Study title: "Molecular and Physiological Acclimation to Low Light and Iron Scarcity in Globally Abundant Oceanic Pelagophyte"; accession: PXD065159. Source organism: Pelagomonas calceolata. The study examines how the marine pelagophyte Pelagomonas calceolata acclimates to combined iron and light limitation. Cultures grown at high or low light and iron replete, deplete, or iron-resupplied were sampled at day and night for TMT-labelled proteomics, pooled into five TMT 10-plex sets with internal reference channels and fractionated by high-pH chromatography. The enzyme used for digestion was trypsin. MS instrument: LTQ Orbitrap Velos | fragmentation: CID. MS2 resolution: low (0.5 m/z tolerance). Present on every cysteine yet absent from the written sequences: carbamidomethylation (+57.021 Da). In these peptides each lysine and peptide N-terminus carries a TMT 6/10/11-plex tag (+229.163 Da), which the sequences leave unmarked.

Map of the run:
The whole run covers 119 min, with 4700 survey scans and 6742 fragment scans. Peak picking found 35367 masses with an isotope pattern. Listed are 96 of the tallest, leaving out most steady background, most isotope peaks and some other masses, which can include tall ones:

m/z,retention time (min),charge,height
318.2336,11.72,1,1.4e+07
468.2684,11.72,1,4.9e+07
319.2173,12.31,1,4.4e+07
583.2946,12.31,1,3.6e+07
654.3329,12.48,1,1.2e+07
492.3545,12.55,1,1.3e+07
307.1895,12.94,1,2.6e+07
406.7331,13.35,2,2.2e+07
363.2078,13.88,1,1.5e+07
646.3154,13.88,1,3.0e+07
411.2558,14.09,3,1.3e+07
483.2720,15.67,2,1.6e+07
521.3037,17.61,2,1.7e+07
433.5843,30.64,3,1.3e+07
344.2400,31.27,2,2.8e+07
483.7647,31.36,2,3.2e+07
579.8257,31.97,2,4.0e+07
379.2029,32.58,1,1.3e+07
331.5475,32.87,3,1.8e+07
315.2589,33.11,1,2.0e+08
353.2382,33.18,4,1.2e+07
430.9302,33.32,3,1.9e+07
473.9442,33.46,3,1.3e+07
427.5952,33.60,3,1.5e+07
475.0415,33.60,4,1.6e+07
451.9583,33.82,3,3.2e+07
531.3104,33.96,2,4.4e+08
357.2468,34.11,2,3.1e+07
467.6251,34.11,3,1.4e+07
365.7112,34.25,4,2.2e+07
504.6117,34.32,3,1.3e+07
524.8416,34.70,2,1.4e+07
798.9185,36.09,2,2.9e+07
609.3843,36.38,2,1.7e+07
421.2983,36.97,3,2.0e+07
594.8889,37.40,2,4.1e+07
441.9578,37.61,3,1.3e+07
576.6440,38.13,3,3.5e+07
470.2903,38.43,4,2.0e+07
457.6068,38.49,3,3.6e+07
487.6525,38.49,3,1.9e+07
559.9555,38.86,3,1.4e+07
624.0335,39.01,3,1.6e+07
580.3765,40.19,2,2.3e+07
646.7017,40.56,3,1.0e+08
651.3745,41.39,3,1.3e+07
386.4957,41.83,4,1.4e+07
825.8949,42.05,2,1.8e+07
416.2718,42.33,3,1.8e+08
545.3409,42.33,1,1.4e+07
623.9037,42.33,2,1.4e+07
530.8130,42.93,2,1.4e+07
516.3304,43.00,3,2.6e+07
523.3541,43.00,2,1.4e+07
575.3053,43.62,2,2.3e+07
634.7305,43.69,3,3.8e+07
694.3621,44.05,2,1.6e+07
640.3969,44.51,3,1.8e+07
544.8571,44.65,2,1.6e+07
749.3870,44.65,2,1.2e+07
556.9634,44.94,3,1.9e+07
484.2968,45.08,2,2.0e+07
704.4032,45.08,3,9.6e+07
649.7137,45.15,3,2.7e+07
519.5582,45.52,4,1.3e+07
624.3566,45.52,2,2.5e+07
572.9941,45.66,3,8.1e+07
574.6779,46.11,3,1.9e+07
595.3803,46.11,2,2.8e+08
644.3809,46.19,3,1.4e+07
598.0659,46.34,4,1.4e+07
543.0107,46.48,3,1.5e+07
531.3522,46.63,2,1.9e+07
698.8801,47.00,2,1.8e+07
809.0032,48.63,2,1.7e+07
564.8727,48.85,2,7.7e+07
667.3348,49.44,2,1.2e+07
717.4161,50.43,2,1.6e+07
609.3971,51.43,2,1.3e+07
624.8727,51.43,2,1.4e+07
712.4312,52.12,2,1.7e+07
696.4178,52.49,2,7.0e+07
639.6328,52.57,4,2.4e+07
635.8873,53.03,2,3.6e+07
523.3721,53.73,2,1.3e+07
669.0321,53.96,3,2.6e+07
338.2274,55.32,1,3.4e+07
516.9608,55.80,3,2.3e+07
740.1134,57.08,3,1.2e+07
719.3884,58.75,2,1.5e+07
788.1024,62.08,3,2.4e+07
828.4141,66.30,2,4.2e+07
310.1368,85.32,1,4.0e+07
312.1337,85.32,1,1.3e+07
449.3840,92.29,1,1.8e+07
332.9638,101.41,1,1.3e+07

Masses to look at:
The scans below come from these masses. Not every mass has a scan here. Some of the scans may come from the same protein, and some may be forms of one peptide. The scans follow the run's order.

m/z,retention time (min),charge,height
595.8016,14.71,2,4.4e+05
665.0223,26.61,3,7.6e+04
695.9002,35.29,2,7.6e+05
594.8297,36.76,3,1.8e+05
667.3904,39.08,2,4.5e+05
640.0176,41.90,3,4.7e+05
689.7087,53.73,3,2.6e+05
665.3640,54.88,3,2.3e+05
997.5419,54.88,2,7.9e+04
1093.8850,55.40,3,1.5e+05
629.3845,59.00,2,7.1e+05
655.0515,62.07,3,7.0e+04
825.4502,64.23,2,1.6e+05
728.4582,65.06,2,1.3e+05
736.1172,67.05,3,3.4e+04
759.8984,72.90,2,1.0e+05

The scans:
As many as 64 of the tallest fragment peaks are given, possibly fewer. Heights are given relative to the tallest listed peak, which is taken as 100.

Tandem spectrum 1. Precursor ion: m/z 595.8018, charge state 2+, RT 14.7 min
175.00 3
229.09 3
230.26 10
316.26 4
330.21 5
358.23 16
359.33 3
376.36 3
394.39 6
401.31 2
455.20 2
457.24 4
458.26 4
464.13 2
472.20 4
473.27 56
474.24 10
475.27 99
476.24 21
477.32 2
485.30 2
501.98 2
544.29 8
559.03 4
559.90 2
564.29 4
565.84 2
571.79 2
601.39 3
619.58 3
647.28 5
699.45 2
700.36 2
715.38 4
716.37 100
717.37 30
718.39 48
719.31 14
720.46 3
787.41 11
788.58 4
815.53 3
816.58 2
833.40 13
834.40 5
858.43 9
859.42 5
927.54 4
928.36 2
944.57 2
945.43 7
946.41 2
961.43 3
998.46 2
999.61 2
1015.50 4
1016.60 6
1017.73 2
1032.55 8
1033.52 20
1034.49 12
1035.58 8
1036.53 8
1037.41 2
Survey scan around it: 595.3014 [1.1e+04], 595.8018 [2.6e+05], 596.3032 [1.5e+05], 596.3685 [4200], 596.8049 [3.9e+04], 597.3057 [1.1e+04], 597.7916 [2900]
Matched peaks:
mz,ion
716.37,b5
475.27,y5
473.27,b2
718.39,y8
717.37,b5 isotope
476.24,y5 isotope
358.23,b1
719.31,y8 isotope
833.40,y9
787.41,b6
474.24,b2 isotope
858.43,b7
544.29,b3
945.43,b8
1016.60,b9
647.28,y7
330.21,a1
834.40,y9 isotope
859.42,b7 isotope
316.26,y3-NH3
457.24,y5-H2O
788.58,b6 isotope
927.54,b8-H2O
175.00,y1
601.39,b4
359.33,b1 isotope
1017.73,b9 isotope
998.46,b9-H2O
700.36,y8-H2O
455.20,b2-H2O
946.41,b8 isotope
Likeliest peptide: QDAGDAASAR
Assignment confidence: 0.99
Source protein: GRIP domain-containing protein (PCAL00307_LOCUS17633, A0A7S4A3B2)

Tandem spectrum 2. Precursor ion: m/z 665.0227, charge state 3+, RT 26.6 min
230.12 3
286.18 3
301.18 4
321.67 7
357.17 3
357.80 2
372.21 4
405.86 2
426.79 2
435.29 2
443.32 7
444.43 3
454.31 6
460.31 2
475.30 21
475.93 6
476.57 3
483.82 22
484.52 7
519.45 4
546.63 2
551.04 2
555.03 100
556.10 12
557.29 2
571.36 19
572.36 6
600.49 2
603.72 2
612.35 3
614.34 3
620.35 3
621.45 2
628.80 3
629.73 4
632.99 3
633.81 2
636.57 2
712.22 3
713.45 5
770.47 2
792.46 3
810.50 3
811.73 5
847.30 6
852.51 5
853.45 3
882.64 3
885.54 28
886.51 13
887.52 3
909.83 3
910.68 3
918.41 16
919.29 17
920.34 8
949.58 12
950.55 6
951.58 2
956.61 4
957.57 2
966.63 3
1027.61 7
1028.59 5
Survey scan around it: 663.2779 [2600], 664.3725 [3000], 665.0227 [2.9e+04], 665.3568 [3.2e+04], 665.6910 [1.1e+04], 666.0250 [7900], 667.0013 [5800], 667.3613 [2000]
Matched peaks:
mz,ion
555.03,y10^2+
885.54,b8
483.82,y8^2+
475.30,y14^3+
571.36,b4
886.51,b8 isotope
949.58,y8-NH3
443.32,b3
1027.61,b10
572.36,b4 isotope
950.55,y8-NH3 isotope
852.51,y7-NH3
713.45,b6
1028.59,b10 isotope
519.45,y9^2+
956.61,b9
372.21,b2
301.18,b1
612.35,y11^2+
966.63,y8
853.45,y7-NH3 isotope
957.57,b9 isotope
770.47,b7
Likeliest peptide: AAAQAAGDAAPPAQQNRR
Assignment confidence: 0.99
Source protein: FCP1 homology domain-containing protein (PECAL_3P05260, A0A8J2WY59)

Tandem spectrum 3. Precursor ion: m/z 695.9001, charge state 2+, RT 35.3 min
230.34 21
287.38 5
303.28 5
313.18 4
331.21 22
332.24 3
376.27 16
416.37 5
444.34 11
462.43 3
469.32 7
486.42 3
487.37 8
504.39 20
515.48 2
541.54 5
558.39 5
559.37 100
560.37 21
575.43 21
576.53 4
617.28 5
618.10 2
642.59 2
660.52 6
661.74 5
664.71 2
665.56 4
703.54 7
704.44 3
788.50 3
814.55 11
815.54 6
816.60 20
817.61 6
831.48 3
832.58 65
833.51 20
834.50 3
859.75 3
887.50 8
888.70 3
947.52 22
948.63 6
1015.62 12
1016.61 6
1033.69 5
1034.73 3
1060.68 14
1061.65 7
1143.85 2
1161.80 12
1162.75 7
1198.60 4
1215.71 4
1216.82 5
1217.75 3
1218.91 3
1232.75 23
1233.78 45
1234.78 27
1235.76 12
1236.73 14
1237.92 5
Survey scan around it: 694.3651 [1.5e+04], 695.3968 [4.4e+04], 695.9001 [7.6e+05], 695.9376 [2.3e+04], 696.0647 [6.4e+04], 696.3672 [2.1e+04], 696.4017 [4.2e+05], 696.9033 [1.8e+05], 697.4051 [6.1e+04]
Matched peaks:
mz,ion
559.37,b3
832.58,y5
331.21,b1
947.52,y6
575.43,y3
560.37,b3 isotope
833.51,y5 isotope
504.39,y2
816.60,b5
376.27,y1
1060.68,y7
1015.62,b7
814.55,y5-H2O
444.34,b2
487.37,y2-NH3
887.50,b6
1061.65,y7 isotope
703.54,y4
948.63,y6 isotope
1016.61,b7 isotope
817.61,b5 isotope
558.39,y3-NH3
303.28,a1
416.37,a2
576.53,y3 isotope
486.42,y2-H2O
788.50,a5
704.44,y4 isotope
Likeliest peptide: TIDEQAQK
Assignment confidence: 0.99
Source protein: GRIP domain-containing protein (PCAL00307_LOCUS17633, A0A7S4A3B2)

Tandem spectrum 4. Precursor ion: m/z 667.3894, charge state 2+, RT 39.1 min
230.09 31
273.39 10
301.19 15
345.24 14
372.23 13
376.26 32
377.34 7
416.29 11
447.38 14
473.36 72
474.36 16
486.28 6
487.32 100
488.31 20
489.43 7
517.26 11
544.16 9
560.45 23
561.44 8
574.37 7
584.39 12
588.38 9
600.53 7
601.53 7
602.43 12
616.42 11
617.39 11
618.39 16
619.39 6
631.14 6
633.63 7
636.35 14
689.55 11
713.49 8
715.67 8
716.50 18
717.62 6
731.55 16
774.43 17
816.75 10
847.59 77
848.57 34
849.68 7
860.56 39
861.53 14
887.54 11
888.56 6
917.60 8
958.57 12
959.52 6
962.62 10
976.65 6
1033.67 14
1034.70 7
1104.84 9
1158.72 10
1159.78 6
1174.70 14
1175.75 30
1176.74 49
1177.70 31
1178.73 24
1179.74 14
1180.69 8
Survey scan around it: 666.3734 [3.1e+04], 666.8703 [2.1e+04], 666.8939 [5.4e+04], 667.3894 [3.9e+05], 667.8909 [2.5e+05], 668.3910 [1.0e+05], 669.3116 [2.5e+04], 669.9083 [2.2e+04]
Matched peaks:
mz,ion
487.32,b3
847.59,y6
848.57,y6 isotope
376.26,y1
560.45,y3
488.31,b3 isotope
774.43,b6
301.19,b1
1033.67,y8
345.24,y4^2+
447.38,y2
372.23,b2
958.57,b8
517.26,y8^2+
689.55,y4
887.54,b7
273.39,a1
962.62,y7
561.44,y3 isotope
377.34,y1 isotope
1034.70,y8 isotope
888.56,b7 isotope
959.52,b8 isotope
Likeliest peptide: AADGTELAK
Assignment confidence: 0.99
Source protein: GRIP domain-containing protein (PCAL00307_LOCUS17633, A0A7S4A3B2)

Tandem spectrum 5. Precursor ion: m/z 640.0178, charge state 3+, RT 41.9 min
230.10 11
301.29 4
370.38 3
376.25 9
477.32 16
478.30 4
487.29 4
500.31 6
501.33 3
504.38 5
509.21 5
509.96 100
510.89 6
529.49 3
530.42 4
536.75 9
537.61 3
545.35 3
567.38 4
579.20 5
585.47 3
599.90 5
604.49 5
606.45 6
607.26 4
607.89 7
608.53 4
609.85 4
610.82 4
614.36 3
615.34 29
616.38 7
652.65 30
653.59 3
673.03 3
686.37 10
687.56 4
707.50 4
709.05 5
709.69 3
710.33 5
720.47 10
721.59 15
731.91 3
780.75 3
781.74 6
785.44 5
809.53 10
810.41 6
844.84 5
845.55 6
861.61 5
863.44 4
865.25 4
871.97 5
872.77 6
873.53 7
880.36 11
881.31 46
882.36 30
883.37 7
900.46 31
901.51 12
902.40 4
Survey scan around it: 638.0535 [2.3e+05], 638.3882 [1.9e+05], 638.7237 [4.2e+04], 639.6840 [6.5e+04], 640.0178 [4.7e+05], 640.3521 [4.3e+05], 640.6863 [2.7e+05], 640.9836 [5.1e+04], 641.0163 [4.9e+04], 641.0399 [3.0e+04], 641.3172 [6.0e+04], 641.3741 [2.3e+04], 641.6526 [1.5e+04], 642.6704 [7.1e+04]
Matched peaks:
mz,ion
509.96,y7^2+
900.46,b7
652.65,y10^2+
615.34,b4
477.32,y2
721.59,b12^2+
901.51,b7 isotope
686.37,b5
720.47,y4
809.53,y13^2+
376.25,y1
616.38,b4 isotope
500.31,b3
606.45,y3
785.44,b6
599.90,b10^2+
478.30,y2 isotope
301.29,b1
567.38,y8^2+
687.56,b5 isotope
Likeliest peptide: AAQDAVDAARNETK
Assignment confidence: 0.99
Source protein: GRIP domain-containing protein (PCAL00307_LOCUS17633, A0A7S4A3B2)

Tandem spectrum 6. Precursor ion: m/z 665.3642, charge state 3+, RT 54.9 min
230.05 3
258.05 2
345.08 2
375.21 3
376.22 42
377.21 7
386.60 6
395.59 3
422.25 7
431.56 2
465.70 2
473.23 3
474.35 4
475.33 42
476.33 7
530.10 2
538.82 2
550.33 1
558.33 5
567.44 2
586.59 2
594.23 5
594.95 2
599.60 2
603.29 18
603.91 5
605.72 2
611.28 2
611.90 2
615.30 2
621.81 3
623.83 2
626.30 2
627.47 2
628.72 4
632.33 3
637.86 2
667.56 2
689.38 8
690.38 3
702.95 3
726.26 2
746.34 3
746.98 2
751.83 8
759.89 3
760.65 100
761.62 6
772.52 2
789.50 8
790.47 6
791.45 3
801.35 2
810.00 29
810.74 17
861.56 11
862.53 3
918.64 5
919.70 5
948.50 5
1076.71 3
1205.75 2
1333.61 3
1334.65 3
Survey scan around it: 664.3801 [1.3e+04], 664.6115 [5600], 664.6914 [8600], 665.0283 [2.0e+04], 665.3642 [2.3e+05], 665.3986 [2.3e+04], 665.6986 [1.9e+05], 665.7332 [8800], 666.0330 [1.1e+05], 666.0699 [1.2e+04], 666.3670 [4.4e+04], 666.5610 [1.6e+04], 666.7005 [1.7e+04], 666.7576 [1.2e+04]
Matched peaks:
mz,ion
760.65,b12^2+
475.33,y2
376.22,y1
810.00,b13^2+
603.29,b10^2+ or y8^2+
810.74,y12^2+
861.56,b7
689.38,b5
789.50,y4
422.25,b7-H2O^2+
476.33,y2 isotope
377.21,y1 isotope
558.33,b4
948.50,b8
918.64,y5
690.38,b5 isotope
862.53,b7 isotope
1334.65,b11 isotope
1333.61,b11
667.56,b11^2+
567.44,y7^2+
465.70,b8-H2O^2+
Likeliest peptide: SGALMTASQEQWVK
Assignment confidence: 0.99
Source protein: Ion transport domain-containing protein (PECAL_1P16130, A0A8J2S5I1)

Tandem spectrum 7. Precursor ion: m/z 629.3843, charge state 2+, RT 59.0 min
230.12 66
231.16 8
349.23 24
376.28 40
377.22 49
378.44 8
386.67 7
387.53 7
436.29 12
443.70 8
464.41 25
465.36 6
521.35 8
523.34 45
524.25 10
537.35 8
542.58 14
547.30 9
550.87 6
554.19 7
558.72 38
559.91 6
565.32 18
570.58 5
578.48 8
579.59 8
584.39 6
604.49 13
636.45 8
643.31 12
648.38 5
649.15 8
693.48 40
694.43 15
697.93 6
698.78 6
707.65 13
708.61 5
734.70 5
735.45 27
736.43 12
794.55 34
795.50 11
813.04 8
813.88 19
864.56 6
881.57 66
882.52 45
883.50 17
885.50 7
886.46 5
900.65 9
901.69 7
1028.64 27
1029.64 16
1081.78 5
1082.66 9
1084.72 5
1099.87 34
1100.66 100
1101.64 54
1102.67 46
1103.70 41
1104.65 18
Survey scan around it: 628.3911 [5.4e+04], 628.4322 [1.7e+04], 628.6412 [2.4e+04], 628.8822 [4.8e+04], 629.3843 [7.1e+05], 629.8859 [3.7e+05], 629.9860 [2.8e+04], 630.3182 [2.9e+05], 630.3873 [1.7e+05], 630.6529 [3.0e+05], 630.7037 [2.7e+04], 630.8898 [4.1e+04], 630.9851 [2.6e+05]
Matched peaks:
mz,ion
881.57,y6
377.22,b1
523.34,y2
376.28,y1
693.48,y4
794.55,y5
735.45,b5
464.41,b2
349.23,a1
565.32,b3
694.43,y4 isotope
736.43,b5 isotope
436.29,a2
795.50,y5 isotope
524.25,y2 isotope
547.30,b3-H2O
636.45,y3
537.35,a3
465.36,b2 isotope
Likeliest peptide: FSTGLFK
Assignment confidence: 0.99
Source protein: Ion transport domain-containing protein (PECAL_1P16130, A0A8J2S5I1)

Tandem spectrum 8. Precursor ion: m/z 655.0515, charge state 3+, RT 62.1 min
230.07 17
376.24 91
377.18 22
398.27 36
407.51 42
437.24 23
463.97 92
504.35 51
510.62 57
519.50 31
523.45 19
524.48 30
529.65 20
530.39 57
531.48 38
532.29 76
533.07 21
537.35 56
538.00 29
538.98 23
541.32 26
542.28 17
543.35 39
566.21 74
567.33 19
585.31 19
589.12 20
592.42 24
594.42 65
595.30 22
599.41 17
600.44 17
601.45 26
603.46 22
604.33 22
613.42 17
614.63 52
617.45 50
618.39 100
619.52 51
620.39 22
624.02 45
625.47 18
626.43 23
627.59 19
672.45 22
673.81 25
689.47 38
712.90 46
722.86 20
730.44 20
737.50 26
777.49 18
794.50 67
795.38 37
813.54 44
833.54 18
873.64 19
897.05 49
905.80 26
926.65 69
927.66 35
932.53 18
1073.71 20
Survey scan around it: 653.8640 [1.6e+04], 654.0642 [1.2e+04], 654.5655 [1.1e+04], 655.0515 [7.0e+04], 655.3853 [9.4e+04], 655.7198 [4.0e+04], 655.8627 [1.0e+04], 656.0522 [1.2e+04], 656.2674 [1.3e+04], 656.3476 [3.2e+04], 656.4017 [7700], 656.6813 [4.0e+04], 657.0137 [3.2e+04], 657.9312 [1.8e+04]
Matched peaks:
mz,ion
618.39,y3
376.24,y1
566.21,b8^2+
926.65,b6
794.50,b13^2+
594.42,b9^2+
537.35,b7^2+
619.52,y3 isotope
504.35,y2
813.54,b5
689.47,y4
927.66,b6 isotope
519.50,y8^2+
377.18,y1 isotope
672.45,y4-NH3 or a4
730.44,b12^2+
1073.71,b7
833.54,y6
599.41,b3
Likeliest peptide: QIQTLLFGGSANQK
Assignment confidence: 0.99
Source protein: SAP domain-containing protein (PECAL_4P22080, A0A8J2SV56)

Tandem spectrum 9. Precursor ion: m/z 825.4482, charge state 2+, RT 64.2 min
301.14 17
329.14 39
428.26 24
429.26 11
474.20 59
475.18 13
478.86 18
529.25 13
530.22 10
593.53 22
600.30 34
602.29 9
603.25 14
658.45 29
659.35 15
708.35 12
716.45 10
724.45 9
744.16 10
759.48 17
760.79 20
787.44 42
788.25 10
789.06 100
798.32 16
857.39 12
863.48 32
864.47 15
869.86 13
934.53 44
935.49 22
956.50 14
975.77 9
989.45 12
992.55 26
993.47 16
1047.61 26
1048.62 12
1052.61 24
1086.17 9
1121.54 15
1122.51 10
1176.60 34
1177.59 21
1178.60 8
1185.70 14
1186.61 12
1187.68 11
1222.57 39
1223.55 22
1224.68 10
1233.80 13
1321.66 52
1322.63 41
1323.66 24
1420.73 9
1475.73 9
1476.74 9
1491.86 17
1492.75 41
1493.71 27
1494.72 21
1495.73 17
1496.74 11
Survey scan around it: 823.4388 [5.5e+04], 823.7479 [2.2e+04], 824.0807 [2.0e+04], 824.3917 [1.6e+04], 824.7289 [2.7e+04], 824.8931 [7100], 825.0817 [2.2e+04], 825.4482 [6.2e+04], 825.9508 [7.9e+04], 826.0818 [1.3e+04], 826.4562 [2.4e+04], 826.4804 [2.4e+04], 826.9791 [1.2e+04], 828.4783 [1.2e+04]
Matched peaks:
mz,ion
474.20,y4
1321.66,y11
934.53,b6
787.44,b5
1322.63,y11 isotope
1222.57,y10
329.14,b1
1176.60,b8
863.48,y7
658.45,b4
1047.61,b7
992.55,y8
428.26,b2
1223.55,y10 isotope
935.49,b6 isotope
1177.59,b8 isotope
759.48,a5
993.47,y8 isotope
1121.54,y9
864.47,y7 isotope
659.35,b4 isotope
603.25,y5
1233.80,b9
529.25,b3
475.18,y4 isotope
1048.62,b7 isotope
1122.51,y9 isotope
716.45,y6
788.25,b5 isotope
1476.74,b11 isotope
1475.73,b11
Likeliest peptide: VVTEEFIEGIER
Assignment confidence: 0.99
Source protein: Uncharacterized protein (PCAL00307_LOCUS5660, A0A7S4E4T5)

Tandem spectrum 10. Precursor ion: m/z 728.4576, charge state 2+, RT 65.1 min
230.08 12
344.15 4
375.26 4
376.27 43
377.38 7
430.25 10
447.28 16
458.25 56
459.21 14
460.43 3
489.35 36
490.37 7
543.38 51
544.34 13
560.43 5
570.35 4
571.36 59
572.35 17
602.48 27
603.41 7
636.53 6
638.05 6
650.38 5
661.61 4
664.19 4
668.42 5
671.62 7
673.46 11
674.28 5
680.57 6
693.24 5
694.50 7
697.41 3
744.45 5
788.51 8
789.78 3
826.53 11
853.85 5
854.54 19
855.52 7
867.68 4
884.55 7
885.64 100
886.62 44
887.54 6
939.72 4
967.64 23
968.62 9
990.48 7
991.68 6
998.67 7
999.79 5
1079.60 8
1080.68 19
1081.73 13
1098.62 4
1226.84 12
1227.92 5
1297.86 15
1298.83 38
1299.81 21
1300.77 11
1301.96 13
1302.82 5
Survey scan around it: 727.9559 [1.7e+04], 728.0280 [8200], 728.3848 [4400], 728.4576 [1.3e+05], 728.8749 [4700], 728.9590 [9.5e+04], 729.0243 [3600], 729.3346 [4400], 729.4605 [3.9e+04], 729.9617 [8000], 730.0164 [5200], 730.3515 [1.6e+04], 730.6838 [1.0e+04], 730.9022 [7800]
Matched peaks:
mz,ion
885.64,y5
571.36,b4
458.25,b3
543.38,a4
886.62,y5 isotope
376.27,y1
489.35,y2
602.48,y3
967.64,b7
1080.68,b8
854.54,b6
572.35,b4 isotope
459.21,b3 isotope
1081.73,b8 isotope
826.53,a6
430.25,a3
968.62,b7 isotope
788.51,y4
490.37,y2 isotope
998.67,y6
377.38,y1 isotope
855.52,b6 isotope
603.41,y3 isotope
650.38,b5-H2O
668.42,b5
999.79,y6 isotope
344.15,b2
867.68,y5-H2O
Likeliest peptide: GGNLPWLLK
Assignment confidence: 0.99
Source protein: Mannose-6-phosphate isomerase (PCAL00307_LOCUS18857, A0A7S4EC62)

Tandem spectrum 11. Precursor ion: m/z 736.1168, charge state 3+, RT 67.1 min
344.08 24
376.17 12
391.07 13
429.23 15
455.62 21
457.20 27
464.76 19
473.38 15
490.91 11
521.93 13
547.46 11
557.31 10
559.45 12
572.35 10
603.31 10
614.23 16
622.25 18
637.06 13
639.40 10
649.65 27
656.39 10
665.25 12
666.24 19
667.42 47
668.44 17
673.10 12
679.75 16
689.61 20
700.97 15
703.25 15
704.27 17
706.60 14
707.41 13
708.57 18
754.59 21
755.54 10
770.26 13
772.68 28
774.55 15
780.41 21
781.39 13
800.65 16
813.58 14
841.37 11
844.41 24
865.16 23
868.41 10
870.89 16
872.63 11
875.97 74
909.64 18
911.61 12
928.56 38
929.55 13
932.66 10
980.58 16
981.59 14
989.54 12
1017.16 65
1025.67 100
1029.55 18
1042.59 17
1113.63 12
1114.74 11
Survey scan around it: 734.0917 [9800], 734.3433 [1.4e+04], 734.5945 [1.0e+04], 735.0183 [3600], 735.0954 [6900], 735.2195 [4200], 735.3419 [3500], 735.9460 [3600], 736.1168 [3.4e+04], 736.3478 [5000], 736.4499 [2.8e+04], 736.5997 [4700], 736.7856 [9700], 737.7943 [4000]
Matched peaks:
mz,ion
1025.67,y7-NH3
875.97,y14^2+
667.42,b4
928.56,y6
457.20,b2
649.65,y10^2+
780.41,b5 or b13^2+
668.44,b4 isotope
1042.59,y7
980.58,b7
429.23,a2
929.55,y6 isotope
521.93,y7^2+
1113.63,y8
547.46,b8^2+
1114.74,y8 isotope
557.31,y8^2+
Likeliest peptide: NLPIIEALANPALKDR
Assignment confidence: 0.99
Source protein: Uncharacterized protein (PCAL00307_LOCUS5660, A0A7S4E4T5)

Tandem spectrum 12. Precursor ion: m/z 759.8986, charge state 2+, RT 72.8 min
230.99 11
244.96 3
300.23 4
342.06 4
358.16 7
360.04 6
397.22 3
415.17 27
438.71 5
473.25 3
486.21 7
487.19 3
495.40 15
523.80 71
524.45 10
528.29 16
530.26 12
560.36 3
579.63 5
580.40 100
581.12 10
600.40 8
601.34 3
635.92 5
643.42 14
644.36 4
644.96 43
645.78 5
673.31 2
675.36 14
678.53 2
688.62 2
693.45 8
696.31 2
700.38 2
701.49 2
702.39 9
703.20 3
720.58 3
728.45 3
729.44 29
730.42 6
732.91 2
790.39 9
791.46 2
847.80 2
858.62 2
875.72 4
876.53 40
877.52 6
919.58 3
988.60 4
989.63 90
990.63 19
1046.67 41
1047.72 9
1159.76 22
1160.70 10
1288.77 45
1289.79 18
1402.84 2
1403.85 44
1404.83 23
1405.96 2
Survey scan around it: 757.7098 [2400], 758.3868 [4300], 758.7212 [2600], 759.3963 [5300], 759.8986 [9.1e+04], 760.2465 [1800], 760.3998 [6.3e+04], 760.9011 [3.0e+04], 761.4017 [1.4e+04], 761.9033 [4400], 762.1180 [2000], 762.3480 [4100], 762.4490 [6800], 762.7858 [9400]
Matched peaks:
mz,ion
989.63,b7
1288.77,b10
1403.85,b11
1046.67,b8
876.53,b6
729.44,b5
1404.83,b11 isotope
1159.76,b9
990.63,b7 isotope
1289.79,b10 isotope
643.42,y6
530.26,y5
230.99,y2
1160.70,b9 isotope
790.39,y7
1047.72,b8 isotope
600.40,b4
358.16,b2
877.52,b6 isotope
730.42,b5 isotope
644.36,y6 isotope
919.58,y8
601.34,b4 isotope
473.25,y4
858.62,b6-H2O
701.49,a5
791.46,y7 isotope
Likeliest peptide: GAELEFLGLEDP
Assignment confidence: 0.99
Source protein: Methionyl-tRNA formyltransferase, mitochondrial (PCAL00307_LOCUS9244, A0A7S4E762)

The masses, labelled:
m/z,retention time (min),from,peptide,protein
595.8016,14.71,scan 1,QDAGDAASAR,GRIP domain-containing protein (A0A7S4A3B2)
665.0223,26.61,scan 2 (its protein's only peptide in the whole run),AAAQAAGDAAPPAQQNRR,FCP1 homology domain-containing protein (A0A8J2WY59) (rests on one peptide)
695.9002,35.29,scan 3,TIDEQAQK,GRIP domain-containing protein (A0A7S4A3B2)
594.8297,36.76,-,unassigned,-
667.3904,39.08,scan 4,AADGTELAK,GRIP domain-containing protein (A0A7S4A3B2)
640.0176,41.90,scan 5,AAQDAVDAARNETK,GRIP domain-containing protein (A0A7S4A3B2)
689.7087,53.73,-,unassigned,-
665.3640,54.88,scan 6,SGALMTASQEQWVK,Ion transport domain-containing protein (A0A8J2S5I1)
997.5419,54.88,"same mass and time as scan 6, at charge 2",SGALMTASQEQWVK,Ion transport domain-containing protein (A0A8J2S5I1)
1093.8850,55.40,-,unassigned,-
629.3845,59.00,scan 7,FSTGLFK,Ion transport domain-containing protein (A0A8J2S5I1)
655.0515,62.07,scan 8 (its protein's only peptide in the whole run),QIQTLLFGGSANQK,SAP domain-containing protein (A0A8J2SV56) (rests on one peptide)
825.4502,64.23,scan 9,VVTEEFIEGIER,Uncharacterized protein (A0A7S4E4T5)
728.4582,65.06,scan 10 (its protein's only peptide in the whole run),GGNLPWLLK,Mannose-6-phosphate isomerase (A0A7S4EC62) (rests on one peptide)
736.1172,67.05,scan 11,NLPIIEALANPALKDR,Uncharacterized protein (A0A7S4E4T5)
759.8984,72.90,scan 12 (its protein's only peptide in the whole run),GAELEFLGLEDP,"Methionyl-tRNA formyltransferase, mitochondrial (A0A7S4E762) (rests on one peptide)"

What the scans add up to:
- Scans 1, 3, 4 and 5: 4 peptides of GRIP domain-containing protein (PCAL00307_LOCUS17633, A0A7S4A3B2). These scans cover residues 474-483, 506-513, 594-607 and 923-931 of its 1053 residues.
- Scans 6 and 7: 2 peptides of Ion transport domain-containing protein (PECAL_1P16130, A0A8J2S5I1). These scans cover residues 498-504 and 1437-1450 of its 1958 residues.
- Scans 9 and 11: 2 peptides of Uncharacterized protein (PCAL00307_LOCUS5660, A0A7S4E4T5). These scans cover residues 1085-1100 and 3841-3852 of its 4329 residues.